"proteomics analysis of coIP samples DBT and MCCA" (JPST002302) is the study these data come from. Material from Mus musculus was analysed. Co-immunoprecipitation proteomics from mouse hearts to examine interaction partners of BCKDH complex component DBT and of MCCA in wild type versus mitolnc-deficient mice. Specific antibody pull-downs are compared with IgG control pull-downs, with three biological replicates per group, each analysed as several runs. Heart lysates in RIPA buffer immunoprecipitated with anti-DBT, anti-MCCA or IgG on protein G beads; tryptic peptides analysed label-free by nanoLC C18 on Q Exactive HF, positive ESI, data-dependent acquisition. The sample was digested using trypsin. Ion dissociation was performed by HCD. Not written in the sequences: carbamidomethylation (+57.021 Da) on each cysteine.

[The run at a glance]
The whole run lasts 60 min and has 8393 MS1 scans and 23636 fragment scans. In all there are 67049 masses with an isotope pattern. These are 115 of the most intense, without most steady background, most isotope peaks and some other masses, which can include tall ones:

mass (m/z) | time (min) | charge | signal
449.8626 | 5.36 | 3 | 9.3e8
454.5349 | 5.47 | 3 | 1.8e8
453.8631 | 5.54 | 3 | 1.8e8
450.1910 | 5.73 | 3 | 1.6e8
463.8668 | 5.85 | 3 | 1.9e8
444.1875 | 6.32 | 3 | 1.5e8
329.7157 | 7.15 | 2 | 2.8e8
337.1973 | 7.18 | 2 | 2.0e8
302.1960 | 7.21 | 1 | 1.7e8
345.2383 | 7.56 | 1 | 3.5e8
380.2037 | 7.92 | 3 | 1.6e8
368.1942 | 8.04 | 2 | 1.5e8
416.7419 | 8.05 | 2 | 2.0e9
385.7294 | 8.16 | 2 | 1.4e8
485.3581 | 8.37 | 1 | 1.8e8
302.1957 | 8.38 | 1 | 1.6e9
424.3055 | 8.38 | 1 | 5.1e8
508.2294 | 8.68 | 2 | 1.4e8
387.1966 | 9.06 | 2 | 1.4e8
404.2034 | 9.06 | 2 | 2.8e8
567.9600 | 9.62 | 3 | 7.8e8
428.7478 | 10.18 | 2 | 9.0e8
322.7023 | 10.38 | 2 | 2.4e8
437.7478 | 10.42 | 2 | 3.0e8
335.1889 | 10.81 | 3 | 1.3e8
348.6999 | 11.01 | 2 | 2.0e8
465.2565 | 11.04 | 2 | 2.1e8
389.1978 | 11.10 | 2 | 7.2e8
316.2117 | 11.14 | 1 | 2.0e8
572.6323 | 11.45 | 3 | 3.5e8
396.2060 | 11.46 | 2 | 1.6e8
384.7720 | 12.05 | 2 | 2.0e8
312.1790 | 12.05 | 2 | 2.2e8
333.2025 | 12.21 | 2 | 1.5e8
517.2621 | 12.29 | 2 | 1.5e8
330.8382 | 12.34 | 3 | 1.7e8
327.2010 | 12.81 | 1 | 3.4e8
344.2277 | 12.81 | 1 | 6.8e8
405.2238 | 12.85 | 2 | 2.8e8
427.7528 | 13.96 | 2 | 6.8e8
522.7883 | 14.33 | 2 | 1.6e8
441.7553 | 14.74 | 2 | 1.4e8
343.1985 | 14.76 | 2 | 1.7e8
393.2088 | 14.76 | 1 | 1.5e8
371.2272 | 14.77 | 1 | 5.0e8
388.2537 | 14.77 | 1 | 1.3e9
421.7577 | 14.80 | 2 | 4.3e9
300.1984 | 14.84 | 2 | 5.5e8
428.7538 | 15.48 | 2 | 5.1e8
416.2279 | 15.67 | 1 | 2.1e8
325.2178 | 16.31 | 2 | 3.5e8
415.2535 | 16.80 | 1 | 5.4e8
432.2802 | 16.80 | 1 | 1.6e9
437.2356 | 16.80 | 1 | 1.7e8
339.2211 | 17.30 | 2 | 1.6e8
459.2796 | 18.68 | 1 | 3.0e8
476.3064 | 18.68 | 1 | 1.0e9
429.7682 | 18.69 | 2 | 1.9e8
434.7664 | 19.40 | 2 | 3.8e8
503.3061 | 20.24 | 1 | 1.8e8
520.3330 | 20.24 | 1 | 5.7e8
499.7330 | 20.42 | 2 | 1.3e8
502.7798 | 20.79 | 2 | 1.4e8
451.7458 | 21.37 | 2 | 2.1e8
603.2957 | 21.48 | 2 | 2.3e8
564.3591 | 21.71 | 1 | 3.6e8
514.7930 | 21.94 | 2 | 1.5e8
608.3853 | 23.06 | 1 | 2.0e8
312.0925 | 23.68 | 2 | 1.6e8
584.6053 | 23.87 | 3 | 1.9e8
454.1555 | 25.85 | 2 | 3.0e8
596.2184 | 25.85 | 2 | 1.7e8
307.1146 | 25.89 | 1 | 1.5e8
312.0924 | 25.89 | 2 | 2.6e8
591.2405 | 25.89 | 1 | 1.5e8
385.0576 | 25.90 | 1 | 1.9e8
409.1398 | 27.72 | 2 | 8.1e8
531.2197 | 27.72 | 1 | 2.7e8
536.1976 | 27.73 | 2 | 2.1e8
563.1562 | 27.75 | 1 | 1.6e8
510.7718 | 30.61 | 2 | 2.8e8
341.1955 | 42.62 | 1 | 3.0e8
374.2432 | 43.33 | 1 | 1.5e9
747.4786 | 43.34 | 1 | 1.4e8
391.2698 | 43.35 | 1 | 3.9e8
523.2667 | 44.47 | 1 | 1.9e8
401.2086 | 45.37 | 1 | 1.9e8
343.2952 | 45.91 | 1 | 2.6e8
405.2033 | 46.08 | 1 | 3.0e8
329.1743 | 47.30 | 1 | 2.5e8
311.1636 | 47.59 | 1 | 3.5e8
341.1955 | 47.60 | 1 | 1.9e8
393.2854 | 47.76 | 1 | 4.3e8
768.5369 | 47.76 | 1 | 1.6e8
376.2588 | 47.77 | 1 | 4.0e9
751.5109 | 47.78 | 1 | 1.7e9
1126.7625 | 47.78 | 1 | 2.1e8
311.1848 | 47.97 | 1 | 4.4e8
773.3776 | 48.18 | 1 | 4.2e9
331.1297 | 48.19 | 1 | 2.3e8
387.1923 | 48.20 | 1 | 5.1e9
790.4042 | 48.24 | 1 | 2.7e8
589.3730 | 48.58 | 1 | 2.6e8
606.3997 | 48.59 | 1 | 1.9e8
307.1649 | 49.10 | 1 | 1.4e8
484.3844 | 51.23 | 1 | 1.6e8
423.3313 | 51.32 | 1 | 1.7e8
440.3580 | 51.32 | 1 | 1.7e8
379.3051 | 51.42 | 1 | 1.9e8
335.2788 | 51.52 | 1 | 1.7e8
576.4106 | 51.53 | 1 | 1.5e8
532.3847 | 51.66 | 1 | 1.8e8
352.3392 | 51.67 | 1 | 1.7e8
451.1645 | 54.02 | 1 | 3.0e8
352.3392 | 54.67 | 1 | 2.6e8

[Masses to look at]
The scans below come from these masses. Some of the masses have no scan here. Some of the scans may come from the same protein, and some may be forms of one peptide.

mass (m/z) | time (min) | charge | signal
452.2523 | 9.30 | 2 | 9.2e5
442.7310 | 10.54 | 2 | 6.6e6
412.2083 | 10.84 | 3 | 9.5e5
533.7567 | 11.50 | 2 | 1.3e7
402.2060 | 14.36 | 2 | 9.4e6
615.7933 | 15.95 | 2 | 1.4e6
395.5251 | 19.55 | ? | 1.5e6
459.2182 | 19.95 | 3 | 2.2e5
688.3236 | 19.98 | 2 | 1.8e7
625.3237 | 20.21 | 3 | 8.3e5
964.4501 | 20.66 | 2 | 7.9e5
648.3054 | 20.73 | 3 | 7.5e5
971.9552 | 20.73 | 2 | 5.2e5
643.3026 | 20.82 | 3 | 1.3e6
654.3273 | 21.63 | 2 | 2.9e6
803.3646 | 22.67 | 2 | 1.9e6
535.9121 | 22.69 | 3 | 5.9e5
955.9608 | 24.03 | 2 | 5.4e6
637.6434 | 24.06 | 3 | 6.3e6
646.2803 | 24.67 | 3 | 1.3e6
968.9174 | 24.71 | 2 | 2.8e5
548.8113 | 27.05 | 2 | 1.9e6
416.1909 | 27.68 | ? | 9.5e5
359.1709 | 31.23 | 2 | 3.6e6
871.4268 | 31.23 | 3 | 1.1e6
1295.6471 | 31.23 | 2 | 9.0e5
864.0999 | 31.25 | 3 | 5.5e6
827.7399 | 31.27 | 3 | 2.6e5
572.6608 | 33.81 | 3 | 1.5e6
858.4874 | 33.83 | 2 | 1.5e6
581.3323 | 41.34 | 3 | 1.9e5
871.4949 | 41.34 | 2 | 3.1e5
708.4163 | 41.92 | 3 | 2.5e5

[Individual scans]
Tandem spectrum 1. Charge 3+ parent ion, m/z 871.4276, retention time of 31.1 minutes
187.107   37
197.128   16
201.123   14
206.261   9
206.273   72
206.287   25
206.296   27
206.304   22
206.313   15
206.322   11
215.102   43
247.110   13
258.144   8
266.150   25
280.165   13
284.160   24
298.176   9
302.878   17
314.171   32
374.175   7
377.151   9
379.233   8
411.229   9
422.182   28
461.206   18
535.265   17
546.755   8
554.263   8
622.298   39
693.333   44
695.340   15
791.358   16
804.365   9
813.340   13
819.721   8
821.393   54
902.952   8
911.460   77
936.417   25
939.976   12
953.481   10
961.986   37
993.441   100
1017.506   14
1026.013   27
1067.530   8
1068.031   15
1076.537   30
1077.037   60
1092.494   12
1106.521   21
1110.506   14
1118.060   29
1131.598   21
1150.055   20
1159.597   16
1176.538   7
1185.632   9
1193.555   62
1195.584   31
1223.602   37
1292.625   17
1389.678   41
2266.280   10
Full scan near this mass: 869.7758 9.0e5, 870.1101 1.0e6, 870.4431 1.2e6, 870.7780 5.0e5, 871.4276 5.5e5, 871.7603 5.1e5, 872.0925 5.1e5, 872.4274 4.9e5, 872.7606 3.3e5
Peak assignments: none
First choice: not identified

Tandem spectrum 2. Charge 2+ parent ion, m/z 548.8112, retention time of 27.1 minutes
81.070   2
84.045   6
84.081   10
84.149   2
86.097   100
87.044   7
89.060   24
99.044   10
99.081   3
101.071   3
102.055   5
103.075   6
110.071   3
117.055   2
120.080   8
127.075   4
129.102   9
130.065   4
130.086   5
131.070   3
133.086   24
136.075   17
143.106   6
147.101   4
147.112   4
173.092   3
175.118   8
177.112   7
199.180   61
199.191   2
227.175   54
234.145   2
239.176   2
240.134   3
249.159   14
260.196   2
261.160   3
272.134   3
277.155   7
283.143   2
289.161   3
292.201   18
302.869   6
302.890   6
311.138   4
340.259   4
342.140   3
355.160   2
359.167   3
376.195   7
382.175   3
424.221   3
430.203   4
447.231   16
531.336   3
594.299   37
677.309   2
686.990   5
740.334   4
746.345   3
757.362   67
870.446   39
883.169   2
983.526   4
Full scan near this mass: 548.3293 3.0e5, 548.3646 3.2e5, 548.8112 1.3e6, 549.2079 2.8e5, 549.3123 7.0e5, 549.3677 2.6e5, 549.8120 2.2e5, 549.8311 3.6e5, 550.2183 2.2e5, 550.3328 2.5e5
Peak assignments: y1 175.118, y2 289.161, y3 376.195, y4 447.231, y5 594.299, y6 757.362, y7 870.446, y8 983.526, b2 227.175, b3 340.259, y2-NH3 272.134, y3-NH3 359.167, y4-NH3 430.203, y6-NH3 740.334, a2 199.180, internal-IY-CO 249.159, internal-IY 277.155, internal-YF-CO 283.143, internal-YF 311.138, internal-YFA 382.175, internal-IYF 424.221, immonium L/I 86.097, immonium F 120.080, immonium Y 136.075
First choice: LLIYFASNR (confidence 75%); alternatively none of these (confidence 25%)

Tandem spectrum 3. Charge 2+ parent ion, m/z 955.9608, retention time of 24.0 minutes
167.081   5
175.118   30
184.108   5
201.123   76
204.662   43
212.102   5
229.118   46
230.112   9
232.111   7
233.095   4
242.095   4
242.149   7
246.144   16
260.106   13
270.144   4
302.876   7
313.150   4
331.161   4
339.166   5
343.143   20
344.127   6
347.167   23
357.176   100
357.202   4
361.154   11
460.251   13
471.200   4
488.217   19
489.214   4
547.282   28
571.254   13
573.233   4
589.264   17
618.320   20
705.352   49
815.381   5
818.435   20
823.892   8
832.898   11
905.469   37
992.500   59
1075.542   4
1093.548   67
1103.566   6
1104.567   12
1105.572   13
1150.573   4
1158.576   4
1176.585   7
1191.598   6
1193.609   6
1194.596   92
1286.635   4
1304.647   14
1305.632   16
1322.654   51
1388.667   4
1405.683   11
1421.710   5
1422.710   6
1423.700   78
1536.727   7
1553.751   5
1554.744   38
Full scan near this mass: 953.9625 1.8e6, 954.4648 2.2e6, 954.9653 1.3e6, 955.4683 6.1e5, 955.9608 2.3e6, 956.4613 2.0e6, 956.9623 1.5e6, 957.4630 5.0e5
Peak assignments: y1 175.118, y3 347.167, y4 460.251, y5 547.282, y6 618.320, y7 705.352, y8 818.435, y9 905.469, y10 992.500, y11 1093.548, y12 1194.596, y13 1322.654, y14 1423.700, y15 1554.744, b2 229.118, b3 357.176, b4 488.217, b5 589.264, y11-H2O 1075.542, y12-H2O 1176.585, y13-H2O 1304.647, y13-NH3 1305.632, y14-H2O 1405.683, y15-H2O 1536.727, y16-H2O²⁺ 832.898, b3-H2O 339.166, b5-H2O 571.254, a2 201.123, internal-TQ-H2O 212.102, internal-TQ 230.112, internal-QM-CO 232.111, internal-MT 233.095, internal-IQ 242.149, internal-QM 260.106, internal-TQT-H2O 313.150, internal-TQT 331.161, internal-QMT-H2O 343.143, internal-QMT 361.154, internal-QMTQ 489.214
First choice: DIQMTQTTSSLSASLGDR (confidence 99%)
Source protein: MAb 31C6 light chain (LC, A0A0B6VQ20)

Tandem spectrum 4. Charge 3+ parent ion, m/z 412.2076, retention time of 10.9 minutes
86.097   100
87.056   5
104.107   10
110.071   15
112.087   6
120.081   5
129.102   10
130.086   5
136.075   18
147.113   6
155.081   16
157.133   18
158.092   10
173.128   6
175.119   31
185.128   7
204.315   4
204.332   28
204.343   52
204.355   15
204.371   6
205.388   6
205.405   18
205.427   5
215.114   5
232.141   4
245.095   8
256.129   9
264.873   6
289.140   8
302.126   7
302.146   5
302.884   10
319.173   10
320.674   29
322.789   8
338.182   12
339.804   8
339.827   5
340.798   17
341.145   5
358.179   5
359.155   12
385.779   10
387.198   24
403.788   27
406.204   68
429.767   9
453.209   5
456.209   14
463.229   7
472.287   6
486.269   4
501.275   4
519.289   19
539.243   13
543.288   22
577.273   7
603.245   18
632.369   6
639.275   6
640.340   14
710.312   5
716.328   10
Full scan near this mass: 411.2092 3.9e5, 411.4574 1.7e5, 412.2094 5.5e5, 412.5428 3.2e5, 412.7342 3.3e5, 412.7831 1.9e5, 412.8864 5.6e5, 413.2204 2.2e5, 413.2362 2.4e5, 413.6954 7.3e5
Peak assignments: y1 175.119, y2 232.141, y3 319.173, y4 406.204, y5 519.289, y6 632.369, b3 359.155, b4 456.209, b5 603.245, b5²⁺ 302.126, b6 716.328, y1-NH3 158.092, y2-NH3 215.114, y3-NH3 302.146, y5-H2O 501.275, b3-H2O 341.145, b5-CH4SO 539.243, internal-PM[+15.9949]L 358.179, immonium L/I 86.097, immonium R-NH3 112.087
First choice: KDDPM[+15.9949]LLSSGR (confidence 99%)
Source protein: Protein-L-isoaspartate(D-aspartate) O-methyltransferase (Pcmt1, P23506)

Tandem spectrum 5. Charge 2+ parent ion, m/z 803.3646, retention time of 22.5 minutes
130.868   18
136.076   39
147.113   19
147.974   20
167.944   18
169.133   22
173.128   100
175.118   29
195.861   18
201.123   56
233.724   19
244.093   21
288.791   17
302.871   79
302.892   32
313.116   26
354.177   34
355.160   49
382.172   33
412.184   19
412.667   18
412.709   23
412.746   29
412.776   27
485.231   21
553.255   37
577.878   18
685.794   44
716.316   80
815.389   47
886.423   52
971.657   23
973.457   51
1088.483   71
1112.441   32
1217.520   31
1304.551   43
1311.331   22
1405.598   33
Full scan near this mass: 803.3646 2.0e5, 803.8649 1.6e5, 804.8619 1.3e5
Peak assignments: y1 175.118, y4 553.255, y5 716.316, y6 815.389, y7 886.423, y8 973.457, y9 1088.483, y10 1217.520, y11 1304.551, y12 1405.598, b2 201.123, a2 173.128, immonium Y 136.076
First choice: SLTSEDSAVYFCAR (confidence 99%)
Source protein: Ig-like domain-containing protein (Q9D8L4) (or a close relative)

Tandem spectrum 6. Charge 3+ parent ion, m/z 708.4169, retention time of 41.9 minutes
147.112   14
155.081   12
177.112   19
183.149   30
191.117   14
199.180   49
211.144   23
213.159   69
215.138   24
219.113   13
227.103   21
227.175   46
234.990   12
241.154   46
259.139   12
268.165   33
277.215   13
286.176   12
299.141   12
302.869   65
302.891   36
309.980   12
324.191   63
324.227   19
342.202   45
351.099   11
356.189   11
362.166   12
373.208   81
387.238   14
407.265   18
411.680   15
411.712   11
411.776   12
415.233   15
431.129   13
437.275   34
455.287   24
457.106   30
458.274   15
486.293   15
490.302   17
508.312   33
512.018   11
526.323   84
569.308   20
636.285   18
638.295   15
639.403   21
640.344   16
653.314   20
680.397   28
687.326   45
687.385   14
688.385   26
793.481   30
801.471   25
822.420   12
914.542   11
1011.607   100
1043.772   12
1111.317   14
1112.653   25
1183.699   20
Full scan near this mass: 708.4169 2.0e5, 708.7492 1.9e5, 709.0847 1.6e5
Peak assignments: y1 147.112, y3 373.208, y4 486.293, y6 688.385, y7 801.471, y11 1183.699, b2 241.154, b3 342.202, b4 455.287, b5 526.323, b7 680.397, b8 793.481, b3-H2O 324.191, b4-H2O 437.275, b5-H2O 508.312, a2 213.159, internal-PG 155.081, internal-PL-CO 183.149, internal-FA-CO 191.117, internal-LL-CO 199.180, internal-PL 211.144, internal-TI 215.138, internal-FA 219.113, internal-PE 227.103, internal-LL 227.175, internal-PGL 268.165, internal-TIA 286.176, internal-PLL 324.227, internal-PGLF 415.233, internal-PLLTTL 639.403
First choice: [+42.0106]-VVTIAPGLFATPLLTTLPEK (confidence 90%)
Source protein: 3-hydroxyacyl-CoA dehydrogenase type-2 (Hsd17b10, O08756)

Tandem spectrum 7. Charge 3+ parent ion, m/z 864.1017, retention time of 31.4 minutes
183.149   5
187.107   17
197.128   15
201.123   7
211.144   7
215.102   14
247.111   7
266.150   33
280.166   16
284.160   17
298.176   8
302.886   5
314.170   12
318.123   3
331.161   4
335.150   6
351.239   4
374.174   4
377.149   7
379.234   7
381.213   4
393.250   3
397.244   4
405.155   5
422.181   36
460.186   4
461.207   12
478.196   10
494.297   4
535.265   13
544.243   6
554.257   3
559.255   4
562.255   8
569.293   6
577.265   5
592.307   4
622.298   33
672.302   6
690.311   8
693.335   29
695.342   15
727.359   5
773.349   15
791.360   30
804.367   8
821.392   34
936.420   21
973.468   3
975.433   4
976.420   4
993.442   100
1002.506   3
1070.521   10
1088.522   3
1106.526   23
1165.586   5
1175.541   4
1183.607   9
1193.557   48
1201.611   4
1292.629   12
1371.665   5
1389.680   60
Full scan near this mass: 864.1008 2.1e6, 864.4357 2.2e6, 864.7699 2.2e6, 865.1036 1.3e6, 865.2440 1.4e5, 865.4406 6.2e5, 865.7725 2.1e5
Peak assignments: y2 335.150, y3 422.181, y4 535.265, y5 622.298, y6 693.335, y7 821.392, y8 936.420, y9 993.442, y10 1106.526, y11 1193.557, y12 1292.629, y13 1389.680, y13²⁺ 695.342, b2 215.102, b3 314.170, b4 461.207, b5 562.255, b6 690.311, b7 791.360, b10 1088.522, b11 1201.611, y2-NH3 318.123, y3-NH3 405.155, y7-NH3 804.367, y9-H2O 975.433, y9-NH3 976.420, y11-H2O 1175.541, y13-H2O 1371.665, b5-H2O 544.243, b6-H2O 672.302, b7-CH4SO 727.359, b7-H2O 773.349, b10-H2O 1070.521, b11-H2O 1183.607, a2 187.107, internal-PL-CO 183.149, internal-PV 197.128, internal-LS 201.123, internal-PL 211.144, internal-VM[+15.9949] 247.111, internal-PVS-H2O 266.150, internal-PLS-H2O 280.166, internal-PVS 284.160, internal-PLS 298.176, internal-TQT 331.161, internal-M[+15.9949]TQ 377.149, internal-SLPV 397.244, internal-M[+15.9949]TQT 478.196, internal-PVSLGD 569.293
First choice: DVVM[+15.9949]TQTPLSLPVSLGDQASISCR (confidence 99%)
Source protein: Ig kappa chain V-II region 26-10 (P01631)

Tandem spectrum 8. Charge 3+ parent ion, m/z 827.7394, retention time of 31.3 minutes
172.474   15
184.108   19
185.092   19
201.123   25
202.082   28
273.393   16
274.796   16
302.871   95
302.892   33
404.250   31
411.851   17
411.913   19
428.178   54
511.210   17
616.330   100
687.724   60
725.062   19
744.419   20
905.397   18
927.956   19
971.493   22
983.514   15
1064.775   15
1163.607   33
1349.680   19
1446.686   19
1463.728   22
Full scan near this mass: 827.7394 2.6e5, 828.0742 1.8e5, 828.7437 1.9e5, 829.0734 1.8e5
Peak assignments: y4 404.250, y6 616.330, y7 744.419, y10 1163.607, y11 1349.680, y12 1463.728, b2 185.092, b4 428.178, b8 905.397, y9-NH3 983.514, y12-NH3 1446.686, internal-IS 201.123, internal-SN 202.082
First choice: [+26.0157]-ASQDISNYLNWYQQKPDGTVK (confidence 40%); alternatively none of these (confidence 60%)
Source protein: MAb 31C6 light chain (LC, A0A0B6VQ20), if the peptide is right

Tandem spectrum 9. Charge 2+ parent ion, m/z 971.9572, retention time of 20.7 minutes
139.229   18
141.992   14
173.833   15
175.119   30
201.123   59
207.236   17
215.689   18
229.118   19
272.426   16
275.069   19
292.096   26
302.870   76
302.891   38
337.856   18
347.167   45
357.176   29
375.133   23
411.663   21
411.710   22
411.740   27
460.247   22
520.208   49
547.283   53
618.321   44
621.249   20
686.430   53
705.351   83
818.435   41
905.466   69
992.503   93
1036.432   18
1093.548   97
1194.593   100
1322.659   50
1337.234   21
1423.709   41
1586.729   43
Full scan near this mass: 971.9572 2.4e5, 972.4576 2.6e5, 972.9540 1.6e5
Against scan 3, this peptide measures about 31.99 Da heavier. Shared peaks include scan 3's y7, y8, y9, y10, y11, y12, y13 and y14. Moved by the same mass: scan 3's b4 to 520.208, b5 to 621.249, y15 to 1586.729.
Peak assignments: y1 175.119, y3 347.167, y4 460.247, y5 547.283, y6 618.321, y7 705.351, y8 818.435, y9 905.466, y10 992.503, y11 1093.548, y12 1194.593, y13 1322.659, y14 1423.709, y15 1586.729, b2 229.118, b3 357.176, b4 520.208, b5 621.249, a2 201.123, internal-QM[+31.9898] 292.096
First choice: DIQM[+31.9898]TQTTSSLSASLGDR (confidence 90%)
Source protein: MAb 31C6 light chain (LC, A0A0B6VQ20)

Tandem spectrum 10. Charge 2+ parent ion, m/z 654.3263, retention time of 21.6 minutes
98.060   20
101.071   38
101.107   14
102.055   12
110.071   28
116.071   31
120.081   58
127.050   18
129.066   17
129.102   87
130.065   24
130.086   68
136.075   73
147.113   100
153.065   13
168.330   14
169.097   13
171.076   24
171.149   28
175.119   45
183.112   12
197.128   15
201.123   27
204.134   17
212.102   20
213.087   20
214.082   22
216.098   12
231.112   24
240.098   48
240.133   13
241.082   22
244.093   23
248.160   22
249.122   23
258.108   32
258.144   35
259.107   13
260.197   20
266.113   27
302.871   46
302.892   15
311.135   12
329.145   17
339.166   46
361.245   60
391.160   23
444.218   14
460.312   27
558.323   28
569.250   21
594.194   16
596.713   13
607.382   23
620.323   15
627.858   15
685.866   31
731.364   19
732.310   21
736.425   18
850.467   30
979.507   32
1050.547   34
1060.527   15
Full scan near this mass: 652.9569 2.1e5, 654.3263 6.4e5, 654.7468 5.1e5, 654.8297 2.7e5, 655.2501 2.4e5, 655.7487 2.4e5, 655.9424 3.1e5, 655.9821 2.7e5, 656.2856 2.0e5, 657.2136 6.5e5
Peak assignments: y1 147.113, y2 260.197, y3 361.245, y4 460.312, y5 607.382, y6 736.425, y7 850.467, y8 979.507, y9 1050.547, y1-H2O 129.102, y1-NH3 130.086, internal-NEF 391.160, immonium K 101.107, immonium E 102.055, immonium F 120.081
First choice: PCAENEFVTLK (confidence 90%)
Source protein: Keratin, type II cuticular Hb2 (Krt82, Q99M74) (or a close relative), a common contaminant

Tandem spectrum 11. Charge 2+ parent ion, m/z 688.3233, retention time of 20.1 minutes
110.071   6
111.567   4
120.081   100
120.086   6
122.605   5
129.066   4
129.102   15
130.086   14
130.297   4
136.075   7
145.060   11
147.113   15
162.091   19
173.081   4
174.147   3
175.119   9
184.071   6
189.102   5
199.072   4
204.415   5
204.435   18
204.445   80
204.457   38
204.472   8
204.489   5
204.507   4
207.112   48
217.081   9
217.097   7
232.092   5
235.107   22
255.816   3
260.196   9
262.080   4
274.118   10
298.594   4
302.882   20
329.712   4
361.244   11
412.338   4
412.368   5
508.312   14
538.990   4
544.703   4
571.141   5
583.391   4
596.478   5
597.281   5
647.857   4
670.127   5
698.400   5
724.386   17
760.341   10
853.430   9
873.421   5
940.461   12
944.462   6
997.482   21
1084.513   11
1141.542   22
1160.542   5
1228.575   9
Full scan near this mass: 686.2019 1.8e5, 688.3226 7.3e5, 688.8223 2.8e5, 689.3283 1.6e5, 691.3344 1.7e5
Peak assignments: y1 147.113, y2 260.196, y3 361.244, y4 508.312, y6 724.386, y7 853.430, y8 940.461, y9 997.482, y10 1084.513, y11 1141.542, y12 1228.575, b2 235.107, y1-H2O 129.102, y1-NH3 130.086, b2-H2O 217.097, b3-H2O 274.118, a2 207.112, internal-SG 145.060, internal-SE-H2O 199.072, internal-SE 217.081, internal-SGS 232.092, immonium F 120.081
First choice: FSGSGSETDFTLK (confidence 99%)
Source protein: Immunoglobulin kappa variable 1-132 (Igkv1-132, A0A0B4J1H9)

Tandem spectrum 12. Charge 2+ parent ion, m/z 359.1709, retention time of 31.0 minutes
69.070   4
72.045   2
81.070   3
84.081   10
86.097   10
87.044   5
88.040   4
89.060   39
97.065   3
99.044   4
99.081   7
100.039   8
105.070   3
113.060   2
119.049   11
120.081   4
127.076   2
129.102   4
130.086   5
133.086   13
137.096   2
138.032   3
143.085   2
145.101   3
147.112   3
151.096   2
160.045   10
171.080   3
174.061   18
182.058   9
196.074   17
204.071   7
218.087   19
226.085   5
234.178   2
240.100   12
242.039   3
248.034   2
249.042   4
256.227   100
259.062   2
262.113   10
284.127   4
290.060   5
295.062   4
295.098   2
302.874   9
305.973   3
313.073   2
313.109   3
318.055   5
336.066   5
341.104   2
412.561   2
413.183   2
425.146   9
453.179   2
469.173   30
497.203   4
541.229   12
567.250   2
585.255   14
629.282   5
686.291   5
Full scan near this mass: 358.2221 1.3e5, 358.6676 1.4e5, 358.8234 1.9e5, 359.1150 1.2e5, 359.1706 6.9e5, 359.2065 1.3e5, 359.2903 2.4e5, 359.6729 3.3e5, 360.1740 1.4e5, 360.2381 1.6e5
Peak assignments: none
First choice: unidentified

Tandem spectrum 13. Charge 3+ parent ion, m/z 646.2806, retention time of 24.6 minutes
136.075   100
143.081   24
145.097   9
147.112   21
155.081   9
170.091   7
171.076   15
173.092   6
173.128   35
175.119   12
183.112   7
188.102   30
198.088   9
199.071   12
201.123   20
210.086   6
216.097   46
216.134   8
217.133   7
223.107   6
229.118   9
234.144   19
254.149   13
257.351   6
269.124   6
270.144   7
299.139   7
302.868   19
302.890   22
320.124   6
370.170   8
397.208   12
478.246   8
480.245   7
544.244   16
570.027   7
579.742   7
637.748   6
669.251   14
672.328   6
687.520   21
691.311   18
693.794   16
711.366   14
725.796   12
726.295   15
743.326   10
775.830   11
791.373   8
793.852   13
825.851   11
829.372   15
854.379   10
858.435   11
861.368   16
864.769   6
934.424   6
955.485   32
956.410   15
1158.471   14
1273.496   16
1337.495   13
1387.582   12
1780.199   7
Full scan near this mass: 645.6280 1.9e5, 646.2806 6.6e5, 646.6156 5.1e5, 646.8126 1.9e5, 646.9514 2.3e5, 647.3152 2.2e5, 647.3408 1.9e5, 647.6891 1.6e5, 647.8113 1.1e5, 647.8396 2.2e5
Peak assignments: y1 147.112, y2 234.144, y3 397.208, y4 544.244, y5 691.311, y6 854.379, y11 1337.495, y11²⁺ 669.251, y12²⁺ 725.796, y14²⁺ 825.851, y15²⁺ 861.368, b2 216.097, y2-H2O 216.134, y4-CH4SO 480.245, y8-CH4SO 934.424, y11-CH4SO 1273.496, y12-CH4SO²⁺ 693.794, y14-CH4SO²⁺ 793.852, y15-CH4SO²⁺ 829.372, b2-H2O 198.088, b2-NH3 199.071, b3-H2O 269.124, b4-H2O 370.170, a2 188.102, internal-TA-CO 145.097, internal-TA-H2O 155.081, internal-TA 173.092, internal-TV-CO 173.128, internal-TV-H2O 183.112, internal-TV 201.123, immonium Y 136.075, y12²⁺ 13C 726.295
First choice: NTATVLDSDGSYFM[+15.9949]YSK, carrying a sodium ion in place of a proton (+21.982 Da) at an undetermined site (confidence 90%)
Source protein: Ig-like domain-containing protein (Q9D8L4)

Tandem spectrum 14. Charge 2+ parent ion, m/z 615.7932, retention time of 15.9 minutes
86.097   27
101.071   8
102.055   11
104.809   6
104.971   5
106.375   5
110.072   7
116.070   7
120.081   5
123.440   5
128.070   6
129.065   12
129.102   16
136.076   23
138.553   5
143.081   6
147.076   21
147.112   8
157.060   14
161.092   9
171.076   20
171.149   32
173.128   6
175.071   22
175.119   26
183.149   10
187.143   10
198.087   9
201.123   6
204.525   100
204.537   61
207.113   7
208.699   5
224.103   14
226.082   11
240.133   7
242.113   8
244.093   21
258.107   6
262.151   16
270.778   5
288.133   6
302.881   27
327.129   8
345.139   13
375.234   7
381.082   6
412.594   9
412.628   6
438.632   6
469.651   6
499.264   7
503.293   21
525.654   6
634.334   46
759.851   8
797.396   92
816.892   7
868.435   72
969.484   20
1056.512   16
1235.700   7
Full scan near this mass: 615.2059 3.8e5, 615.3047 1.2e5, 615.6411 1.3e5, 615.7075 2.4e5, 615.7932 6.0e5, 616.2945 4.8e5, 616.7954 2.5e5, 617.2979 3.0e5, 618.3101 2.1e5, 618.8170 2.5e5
Peak assignments: y1 175.119, y2 262.151, y3 375.234, y4 503.293, y5 634.334, y6 797.396, y7 868.435, y8 969.484, y9 1056.512, b2 175.071, b2-H2O 157.060, b3-H2O 244.093, b4-H2O 345.139, a2 147.076, internal-LS-CO 173.128, internal-LS 201.123, immonium L/I 86.097, immonium Q 101.071, immonium Y 136.076
First choice: SSSTAYMQLSR (confidence 99%)
Source protein: a variant or close relative of Ig-like domain-containing protein (Q9D8L4)

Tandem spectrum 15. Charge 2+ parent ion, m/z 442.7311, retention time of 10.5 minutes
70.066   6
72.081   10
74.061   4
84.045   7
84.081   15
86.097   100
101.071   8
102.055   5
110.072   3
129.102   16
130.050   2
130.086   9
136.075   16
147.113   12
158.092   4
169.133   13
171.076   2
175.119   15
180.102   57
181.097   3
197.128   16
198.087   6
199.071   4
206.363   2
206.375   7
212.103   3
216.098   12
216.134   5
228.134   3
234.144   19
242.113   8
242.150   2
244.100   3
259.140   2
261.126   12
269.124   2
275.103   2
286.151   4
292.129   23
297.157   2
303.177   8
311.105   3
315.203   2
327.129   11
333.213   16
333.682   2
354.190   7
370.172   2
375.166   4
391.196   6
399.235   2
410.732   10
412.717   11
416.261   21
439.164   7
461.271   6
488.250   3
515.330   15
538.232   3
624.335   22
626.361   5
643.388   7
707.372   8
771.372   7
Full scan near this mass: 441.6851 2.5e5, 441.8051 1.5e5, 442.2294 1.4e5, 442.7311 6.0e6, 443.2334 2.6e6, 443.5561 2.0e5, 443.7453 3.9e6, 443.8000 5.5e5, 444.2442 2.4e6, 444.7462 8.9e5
Peak assignments: y1 147.113, y2 234.144, y3 333.213, y4 461.271, y5 624.335, y6 771.372, b2 261.126, y1-H2O 129.102, y1-NH3 130.086, y2-H2O 216.134, y3-H2O 315.203, y6-CH4SO 707.372, b2-CH4SO 197.128, b4-CH4SO 488.250, parent-CH4SO²⁺ 410.732, internal-YQV 391.196, internal-M[+15.9949]YQ 439.164, internal-M[+15.9949]YQV 538.232, immonium V 72.081, immonium Q-NH3 84.045, immonium K-NH3 84.081, immonium L/I 86.097, immonium Q 101.071, immonium Y 136.075
First choice: LM[+15.9949]YQVSK (confidence 99%)
Source protein: Immunoglobulin kappa variable 1-132 (Igkv1-132, A0A0B4J1H9)

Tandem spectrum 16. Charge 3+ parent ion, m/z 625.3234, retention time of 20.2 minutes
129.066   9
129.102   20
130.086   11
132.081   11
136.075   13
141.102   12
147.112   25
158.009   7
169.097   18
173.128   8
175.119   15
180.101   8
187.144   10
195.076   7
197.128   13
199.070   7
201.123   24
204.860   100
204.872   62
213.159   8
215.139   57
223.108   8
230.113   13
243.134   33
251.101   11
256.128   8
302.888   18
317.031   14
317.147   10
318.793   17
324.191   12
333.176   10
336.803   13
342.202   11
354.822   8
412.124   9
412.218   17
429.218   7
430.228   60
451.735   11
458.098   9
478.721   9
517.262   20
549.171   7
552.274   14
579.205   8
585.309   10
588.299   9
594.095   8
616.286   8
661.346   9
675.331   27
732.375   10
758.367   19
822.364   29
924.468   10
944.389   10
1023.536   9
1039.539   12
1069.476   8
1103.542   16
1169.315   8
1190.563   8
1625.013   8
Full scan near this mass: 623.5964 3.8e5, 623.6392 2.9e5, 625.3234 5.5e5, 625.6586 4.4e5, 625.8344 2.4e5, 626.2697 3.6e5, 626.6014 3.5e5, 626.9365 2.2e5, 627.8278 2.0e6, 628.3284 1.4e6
Peak assignments: y1 147.112, y3 333.176, y4 430.228, y5 517.262, y6 588.299, y8 822.364, y11 1103.542, y11²⁺ 552.274, y12 1190.563, b2 243.134, b3 342.202, y1-H2O 129.102, y1-NH3 130.086, y4-H2O 412.218, y15-NH3²⁺ 758.367, b3-H2O 324.191, a2 215.139, internal-AAS 230.113, internal-SPA 256.128, internal-TQS 317.147
First choice: EIVLTQSPALM[+31.9898]AASPGEK (confidence 90%)
Source protein: a variant or close relative of Immunoglobulin kappa variable 4-55 (Igkv4-55, A0A0B4J1I9)

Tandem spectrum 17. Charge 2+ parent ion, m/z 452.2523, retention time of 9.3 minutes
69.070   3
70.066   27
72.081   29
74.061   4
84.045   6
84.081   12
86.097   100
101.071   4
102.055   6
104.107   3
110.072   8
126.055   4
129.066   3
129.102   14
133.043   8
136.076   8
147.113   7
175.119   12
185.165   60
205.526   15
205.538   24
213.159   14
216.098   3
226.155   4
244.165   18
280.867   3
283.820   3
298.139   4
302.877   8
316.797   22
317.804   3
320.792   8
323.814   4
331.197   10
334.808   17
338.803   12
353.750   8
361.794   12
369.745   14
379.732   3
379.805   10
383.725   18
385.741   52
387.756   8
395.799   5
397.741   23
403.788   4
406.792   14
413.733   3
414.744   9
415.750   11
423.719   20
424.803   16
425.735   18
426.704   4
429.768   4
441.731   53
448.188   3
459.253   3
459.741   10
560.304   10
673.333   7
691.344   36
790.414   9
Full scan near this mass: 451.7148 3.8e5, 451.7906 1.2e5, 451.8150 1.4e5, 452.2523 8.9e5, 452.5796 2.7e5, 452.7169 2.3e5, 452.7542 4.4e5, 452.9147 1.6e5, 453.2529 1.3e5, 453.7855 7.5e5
Peak assignments: y1 147.113, y2 244.165, y3 331.197, y4 459.253, y5 560.304, y6 691.344, y7 790.414, b2 213.159, y1-H2O 129.102, y2-H2O 226.155, y6-H2O 673.333, a2 185.165, internal-MTQS 448.188, immonium P 70.066, immonium V 72.081, immonium T 74.061, immonium Q-NH3 84.045, immonium K-NH3 84.081, immonium L/I 86.097, immonium Q 101.071
First choice: IVMTQSPK (confidence 99%)
Source protein: Ig kappa chain V-V region MOPC 21 (P01634)

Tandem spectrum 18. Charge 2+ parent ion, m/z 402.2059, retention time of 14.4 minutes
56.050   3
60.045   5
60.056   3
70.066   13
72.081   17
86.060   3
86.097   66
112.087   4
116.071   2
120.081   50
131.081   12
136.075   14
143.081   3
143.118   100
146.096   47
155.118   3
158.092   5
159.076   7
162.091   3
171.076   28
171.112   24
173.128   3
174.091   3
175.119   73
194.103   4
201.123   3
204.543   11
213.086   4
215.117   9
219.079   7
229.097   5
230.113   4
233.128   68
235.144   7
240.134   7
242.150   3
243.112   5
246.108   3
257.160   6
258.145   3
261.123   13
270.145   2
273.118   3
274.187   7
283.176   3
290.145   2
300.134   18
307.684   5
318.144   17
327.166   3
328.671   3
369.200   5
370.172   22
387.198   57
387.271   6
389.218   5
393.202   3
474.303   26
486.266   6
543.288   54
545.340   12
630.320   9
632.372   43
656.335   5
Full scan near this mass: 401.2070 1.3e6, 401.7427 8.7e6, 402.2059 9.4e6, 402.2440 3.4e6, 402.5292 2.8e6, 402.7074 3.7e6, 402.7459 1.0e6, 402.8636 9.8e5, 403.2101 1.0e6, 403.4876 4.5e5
Peak assignments: y1 175.119, y2 290.145, y3 387.198, y4 486.266, y5 543.288, b2 261.123, b3 318.144, y1-NH3 158.092, y2-NH3 273.118, y3-NH3 370.172, b2-H2O 243.112, b3-H2O 300.134, a2 233.128, parent-H2O²⁺ 393.202, internal-PD 213.086, immonium P 70.066, immonium V 72.081, immonium R-NH3 112.087, immonium Y 136.075
First choice: YPGVPDR (confidence 98%)
Source protein: a variant or close relative of Ig kappa chain V-V region MOPC 21 (P01634)

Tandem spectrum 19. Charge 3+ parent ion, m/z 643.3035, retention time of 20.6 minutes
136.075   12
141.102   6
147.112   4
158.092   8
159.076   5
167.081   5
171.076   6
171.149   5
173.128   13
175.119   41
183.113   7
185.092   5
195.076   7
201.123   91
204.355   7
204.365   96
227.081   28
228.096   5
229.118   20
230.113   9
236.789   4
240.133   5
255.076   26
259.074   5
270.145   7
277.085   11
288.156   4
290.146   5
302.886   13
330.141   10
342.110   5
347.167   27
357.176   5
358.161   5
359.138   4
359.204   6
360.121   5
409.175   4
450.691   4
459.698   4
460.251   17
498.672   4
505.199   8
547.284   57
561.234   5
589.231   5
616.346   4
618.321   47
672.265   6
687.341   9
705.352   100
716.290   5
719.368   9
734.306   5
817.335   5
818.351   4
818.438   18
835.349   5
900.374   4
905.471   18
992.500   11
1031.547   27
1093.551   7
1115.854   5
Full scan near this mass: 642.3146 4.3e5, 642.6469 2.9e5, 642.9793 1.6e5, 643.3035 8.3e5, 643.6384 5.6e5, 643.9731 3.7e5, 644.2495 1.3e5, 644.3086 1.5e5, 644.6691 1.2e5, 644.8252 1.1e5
Against scan 3, the neutral mass is about 16.98 Da heavier. Shared peaks include scan 3's y4, y5, y6, y7, y8, y9, y10 and y11. Shifted by that mass: scan 3's b4 to 505.199.
Peak assignments: y1 175.119, y2 290.146, y3 347.167, y4 460.251, y5 547.284, y6 618.321, y7 705.352, y8 818.438, y9 905.471, y10 992.500, y11 1093.551, b2 229.118, b3 358.161, b4 505.199, b6 734.306, b7 835.349, y1-NH3 158.092, y3-NH3 330.141, y7-H2O 687.341, b6-H2O 716.290, b7-H2O 817.335, a2 201.123, internal-SA 159.076, internal-TQ 230.113, internal-SSL-H2O 270.145, internal-Q[+0.9840]M[+15.9949] 277.085, internal-SSL 288.156
First choice: DIQ[+0.9840]M[+15.9949]TQTTSSLSASLGDR (confidence 90%); alternatively DIQM[+15.9949]TQ[+0.9840]TTSSLSASLGDR (confidence 10%)
Localization is not certain.
Source protein: MAb 31C6 light chain (LC, A0A0B6VQ20)

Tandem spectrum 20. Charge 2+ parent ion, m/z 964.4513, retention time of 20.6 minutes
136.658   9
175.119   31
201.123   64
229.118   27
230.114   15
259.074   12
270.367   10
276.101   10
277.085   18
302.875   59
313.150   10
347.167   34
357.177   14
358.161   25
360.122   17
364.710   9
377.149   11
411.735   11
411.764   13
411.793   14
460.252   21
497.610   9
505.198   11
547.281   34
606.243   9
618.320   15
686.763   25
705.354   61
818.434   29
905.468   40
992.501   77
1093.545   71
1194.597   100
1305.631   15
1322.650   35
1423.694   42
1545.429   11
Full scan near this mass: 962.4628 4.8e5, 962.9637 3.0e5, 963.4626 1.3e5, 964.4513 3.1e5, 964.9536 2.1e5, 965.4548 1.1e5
The same neutral mass as scan 19, in a different charge state and at about the same time. Shared peaks include that scan's y4, y5, y6, y7, y8, y9, y10 and y11.
Peak assignments: y1 175.119, y3 347.167, y4 460.252, y5 547.281, y6 618.320, y7 705.354, y8 818.434, y9 905.468, y10 992.501, y11 1093.545, y12 1194.597, y13 1322.650, y14 1423.694, b2 229.118, b3 358.161, b4 505.198, b5 606.243, y13-NH3 1305.631, a2 201.123, internal-TQ 230.114, internal-Q[+0.9840]M[+15.9949] 277.085, internal-M[+15.9949]TQ 377.149
First choice: DIQ[+0.9840]M[+15.9949]TQTTSSLSASLGDR (confidence 98%)
Source protein: MAb 31C6 light chain (LC, A0A0B6VQ20)

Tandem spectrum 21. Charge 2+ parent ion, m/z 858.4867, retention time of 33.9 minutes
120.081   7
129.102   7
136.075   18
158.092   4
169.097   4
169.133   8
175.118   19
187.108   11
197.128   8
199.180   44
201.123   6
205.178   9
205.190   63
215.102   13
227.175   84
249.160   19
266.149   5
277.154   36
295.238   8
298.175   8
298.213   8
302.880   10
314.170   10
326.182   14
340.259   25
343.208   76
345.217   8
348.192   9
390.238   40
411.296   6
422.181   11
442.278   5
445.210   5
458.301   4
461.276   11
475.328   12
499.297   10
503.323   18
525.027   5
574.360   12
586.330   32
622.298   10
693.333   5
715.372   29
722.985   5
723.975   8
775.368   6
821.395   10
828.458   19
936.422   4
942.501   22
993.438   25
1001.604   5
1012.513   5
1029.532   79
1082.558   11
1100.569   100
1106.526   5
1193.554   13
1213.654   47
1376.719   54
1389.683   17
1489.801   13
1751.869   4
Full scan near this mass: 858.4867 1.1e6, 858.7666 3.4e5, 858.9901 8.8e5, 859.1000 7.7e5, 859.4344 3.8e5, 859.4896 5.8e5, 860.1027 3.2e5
Peak assignments: y1 175.118, y3 343.208, y4 442.278, y5 499.297, y6 586.330, y7 715.372, y8 828.458, y9 942.501, y10 1029.532, y11 1100.569, y12 1213.654, y13 1376.719, y14 1489.801, b2 227.175, b3 340.259, b4 503.323, b9 1001.604, y1-NH3 158.092, y3-NH3 326.182, y10-NH3 1012.513, y11-H2O 1082.558, a2 199.180, a4 475.328, internal-PA 169.097, internal-VP-CO 169.133, internal-VP 197.128, internal-IY-CO 249.160, internal-IY 277.154, internal-YLA 348.192, internal-LIY 390.238, internal-IYLA 461.276, immonium Y 136.075
First choice: LLIYLASNLESGVPAR (confidence 99%)
Source protein: Ig kappa chain V-III region MOPC 63 (P01661)
Probable second peptide in the scan: DVVMTQTPLSLPVSLGDQASISCR/3 at m/z 858.77, with b2 215.102, b3 314.170, y3 422.181, b4 445.210, y5 622.298, y6 693.333, b7 775.368, y7 821.395, y8 936.422, y9 993.438, y10 1106.526, y11 1193.554, y13 1389.683

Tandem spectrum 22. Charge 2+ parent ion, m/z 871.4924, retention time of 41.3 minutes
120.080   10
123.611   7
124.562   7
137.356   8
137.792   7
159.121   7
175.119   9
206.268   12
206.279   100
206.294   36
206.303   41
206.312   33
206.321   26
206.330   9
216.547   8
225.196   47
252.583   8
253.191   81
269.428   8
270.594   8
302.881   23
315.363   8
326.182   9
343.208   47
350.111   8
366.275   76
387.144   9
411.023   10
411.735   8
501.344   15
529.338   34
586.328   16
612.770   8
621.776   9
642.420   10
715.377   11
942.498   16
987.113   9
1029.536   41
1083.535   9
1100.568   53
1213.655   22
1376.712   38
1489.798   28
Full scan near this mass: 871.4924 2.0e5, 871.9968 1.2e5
Relative to scan 21, the neutral mass is about 26.01 Da heavier. The peaks in common include scan 21's y6, y7, y9, y10, y11, y12, y13 and y14. Moved by the same mass: that scan's b2 to 253.191, b3 to 366.275, b4 to 529.338.
Peak assignments: y1 175.119, y3 343.208, y6 586.328, y7 715.377, y9 942.498, y10 1029.536, y11 1100.568, y12 1213.655, y13 1376.712, y14 1489.798, b2 253.191, b3 366.275, b4 529.338, b5 642.420, y3-NH3 326.182, y11-NH3 1083.535, a2 225.196, a4 501.344
First choice: [+26.0157]-LLIYLASNLESGVPAR (confidence 85%); alternatively none of these (confidence 15%)
Source protein: Ig kappa chain V-III region MOPC 63 (P01661)

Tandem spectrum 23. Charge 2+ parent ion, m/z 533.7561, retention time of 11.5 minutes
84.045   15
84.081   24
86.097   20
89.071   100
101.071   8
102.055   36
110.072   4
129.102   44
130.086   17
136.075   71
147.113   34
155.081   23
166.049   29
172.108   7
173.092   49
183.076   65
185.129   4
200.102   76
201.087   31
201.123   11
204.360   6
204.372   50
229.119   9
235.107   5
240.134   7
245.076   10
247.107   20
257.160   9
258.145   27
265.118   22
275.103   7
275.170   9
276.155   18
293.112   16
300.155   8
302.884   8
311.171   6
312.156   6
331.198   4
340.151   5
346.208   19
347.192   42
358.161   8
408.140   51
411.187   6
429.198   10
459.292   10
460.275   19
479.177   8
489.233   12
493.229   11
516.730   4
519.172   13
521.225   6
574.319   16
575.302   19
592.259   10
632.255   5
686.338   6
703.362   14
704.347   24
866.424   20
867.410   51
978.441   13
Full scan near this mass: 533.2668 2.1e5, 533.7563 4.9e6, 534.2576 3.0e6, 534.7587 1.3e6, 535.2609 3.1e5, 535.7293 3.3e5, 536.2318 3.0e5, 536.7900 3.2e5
Peak assignments: y1 147.113, y2 276.155, y3 347.192, y4 460.275, y5 575.302, y6 704.347, y7 867.410, b2 200.102, y1-H2O 129.102, y1-NH3 130.086, y2-H2O 258.145, y6-H2O 686.338, y8-NH3 978.441, y8-H2O²⁺ 489.233, b2-NH3 183.076, a2 172.108, internal-DIA 300.155, internal-EDI-H2O 340.151, internal-EDI 358.161, internal-YED 408.140, internal-EDIA 429.198, internal-YEDI 521.225, immonium E-H2O 84.045, immonium K-NH3 84.081, immonium L/I 86.097, immonium Q 101.071, immonium E 102.055, immonium Y 136.075
First choice: AQYEDIAQ[+0.9840]K (confidence 80%); alternatively none of these (confidence 20%)
Source protein: Keratin, type II cytoskeletal 1 (KRT1, P04264, Homo sapiens) (or a close relative), a common contaminant, if the peptide is right

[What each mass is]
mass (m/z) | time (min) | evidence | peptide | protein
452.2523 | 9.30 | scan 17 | IVMTQSPK | Ig kappa chain V-V region MOPC 21 (P01634)
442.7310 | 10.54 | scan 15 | LM[+15.9949]YQVSK | Igkv1-132
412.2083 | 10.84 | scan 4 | KDDPM[+15.9949]LLSSGR | Pcmt1
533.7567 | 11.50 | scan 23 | AQYEDIAQ[+0.9840]K (uncertain) | KRT1 of Homo sapiens (or a close relative), a contaminant, if the peptide is right
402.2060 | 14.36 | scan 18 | YPGVPDR | a variant or close relative of Ig kappa chain V-V region MOPC 21 (P01634)
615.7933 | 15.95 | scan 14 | SSSTAYMQLSR | a variant or close relative of Ig-like domain-containing protein (Q9D8L4)
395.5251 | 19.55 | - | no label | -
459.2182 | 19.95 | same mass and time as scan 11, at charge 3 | FSGSGSETDFTLK | Igkv1-132
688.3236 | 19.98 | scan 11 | FSGSGSETDFTLK | Igkv1-132
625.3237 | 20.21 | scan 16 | EIVLTQSPALM[+31.9898]AASPGEK | a variant or close relative of Igkv4-55
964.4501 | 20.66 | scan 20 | DIQ[+0.9840]M[+15.9949]TQTTSSLSASLGDR | MAb 31C6 light chain (A0A0B6VQ20)
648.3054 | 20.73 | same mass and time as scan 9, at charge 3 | DIQM[+31.9898]TQTTSSLSASLGDR | MAb 31C6 light chain (A0A0B6VQ20)
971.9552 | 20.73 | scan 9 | DIQM[+31.9898]TQTTSSLSASLGDR | MAb 31C6 light chain (A0A0B6VQ20)
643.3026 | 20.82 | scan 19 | DIQ[+0.9840]M[+15.9949]TQTTSSLSASLGDR (site uncertain) | MAb 31C6 light chain (A0A0B6VQ20)
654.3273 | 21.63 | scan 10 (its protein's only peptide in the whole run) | PCAENEFVTLK | Krt82 (or a close relative), a contaminant (rests on one peptide)
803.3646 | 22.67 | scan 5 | SLTSEDSAVYFCAR | Ig-like domain-containing protein (Q9D8L4) (or a close relative)
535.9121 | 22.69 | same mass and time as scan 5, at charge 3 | SLTSEDSAVYFCAR | Ig-like domain-containing protein (Q9D8L4) (or a close relative)
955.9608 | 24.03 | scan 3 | DIQMTQTTSSLSASLGDR | MAb 31C6 light chain (A0A0B6VQ20)
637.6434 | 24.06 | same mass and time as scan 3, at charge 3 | DIQMTQTTSSLSASLGDR | MAb 31C6 light chain (A0A0B6VQ20)
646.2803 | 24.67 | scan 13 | NTATVLDSDGSYFM[+15.9949]YSK plus a sodium ion in place of a proton (+21.982 Da), site not determined | Ig-like domain-containing protein (Q9D8L4)
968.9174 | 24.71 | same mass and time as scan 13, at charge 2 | NTATVLDSDGSYFM[+15.9949]YSK, carrying a sodium ion in place of a proton (+21.982 Da) at an undetermined site | Ig-like domain-containing protein (Q9D8L4)
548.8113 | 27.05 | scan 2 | LLIYFASNR (uncertain) | -
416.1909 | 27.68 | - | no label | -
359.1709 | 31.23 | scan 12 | no label | -
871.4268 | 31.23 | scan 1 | no label | -
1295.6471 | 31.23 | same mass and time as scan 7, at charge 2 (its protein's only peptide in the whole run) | DVVM[+15.9949]TQTPLSLPVSLGDQASISCR | Ig kappa chain V-II region 26-10 (P01631) (rests on one peptide)
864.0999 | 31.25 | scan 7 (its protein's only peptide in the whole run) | DVVM[+15.9949]TQTPLSLPVSLGDQASISCR | Ig kappa chain V-II region 26-10 (P01631) (rests on one peptide)
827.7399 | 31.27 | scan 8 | [+26.0157]-ASQDISNYLNWYQQKPDGTVK (only a guess) | MAb 31C6 light chain (A0A0B6VQ20), if the peptide is right
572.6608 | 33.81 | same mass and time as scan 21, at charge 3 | LLIYLASNLESGVPAR | Ig kappa chain V-III region MOPC 63 (P01661)
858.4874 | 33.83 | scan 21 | LLIYLASNLESGVPAR | Ig kappa chain V-III region MOPC 63 (P01661)
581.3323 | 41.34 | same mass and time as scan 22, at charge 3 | [+26.0157]-LLIYLASNLESGVPAR | Ig kappa chain V-III region MOPC 63 (P01661)
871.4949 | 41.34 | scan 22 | [+26.0157]-LLIYLASNLESGVPAR | Ig kappa chain V-III region MOPC 63 (P01661)
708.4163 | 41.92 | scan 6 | [+42.0106]-VVTIAPGLFATPLLTTLPEK | Hsd17b10

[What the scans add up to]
- Scans 5, 13 and 14: 3 peptides of Ig-like domain-containing protein (Q9D8L4) or of its close relatives.
- Scans 11 and 15: 2 peptides of Immunoglobulin kappa variable 1-132 (Igkv1-132, A0A0B4J1H9). These scans cover residues 72-78 and 87-99 of its 120 residues.
- Scans 17 and 18: 2 peptides of Ig kappa chain V-V region MOPC 21 (P01634) or of its close relatives.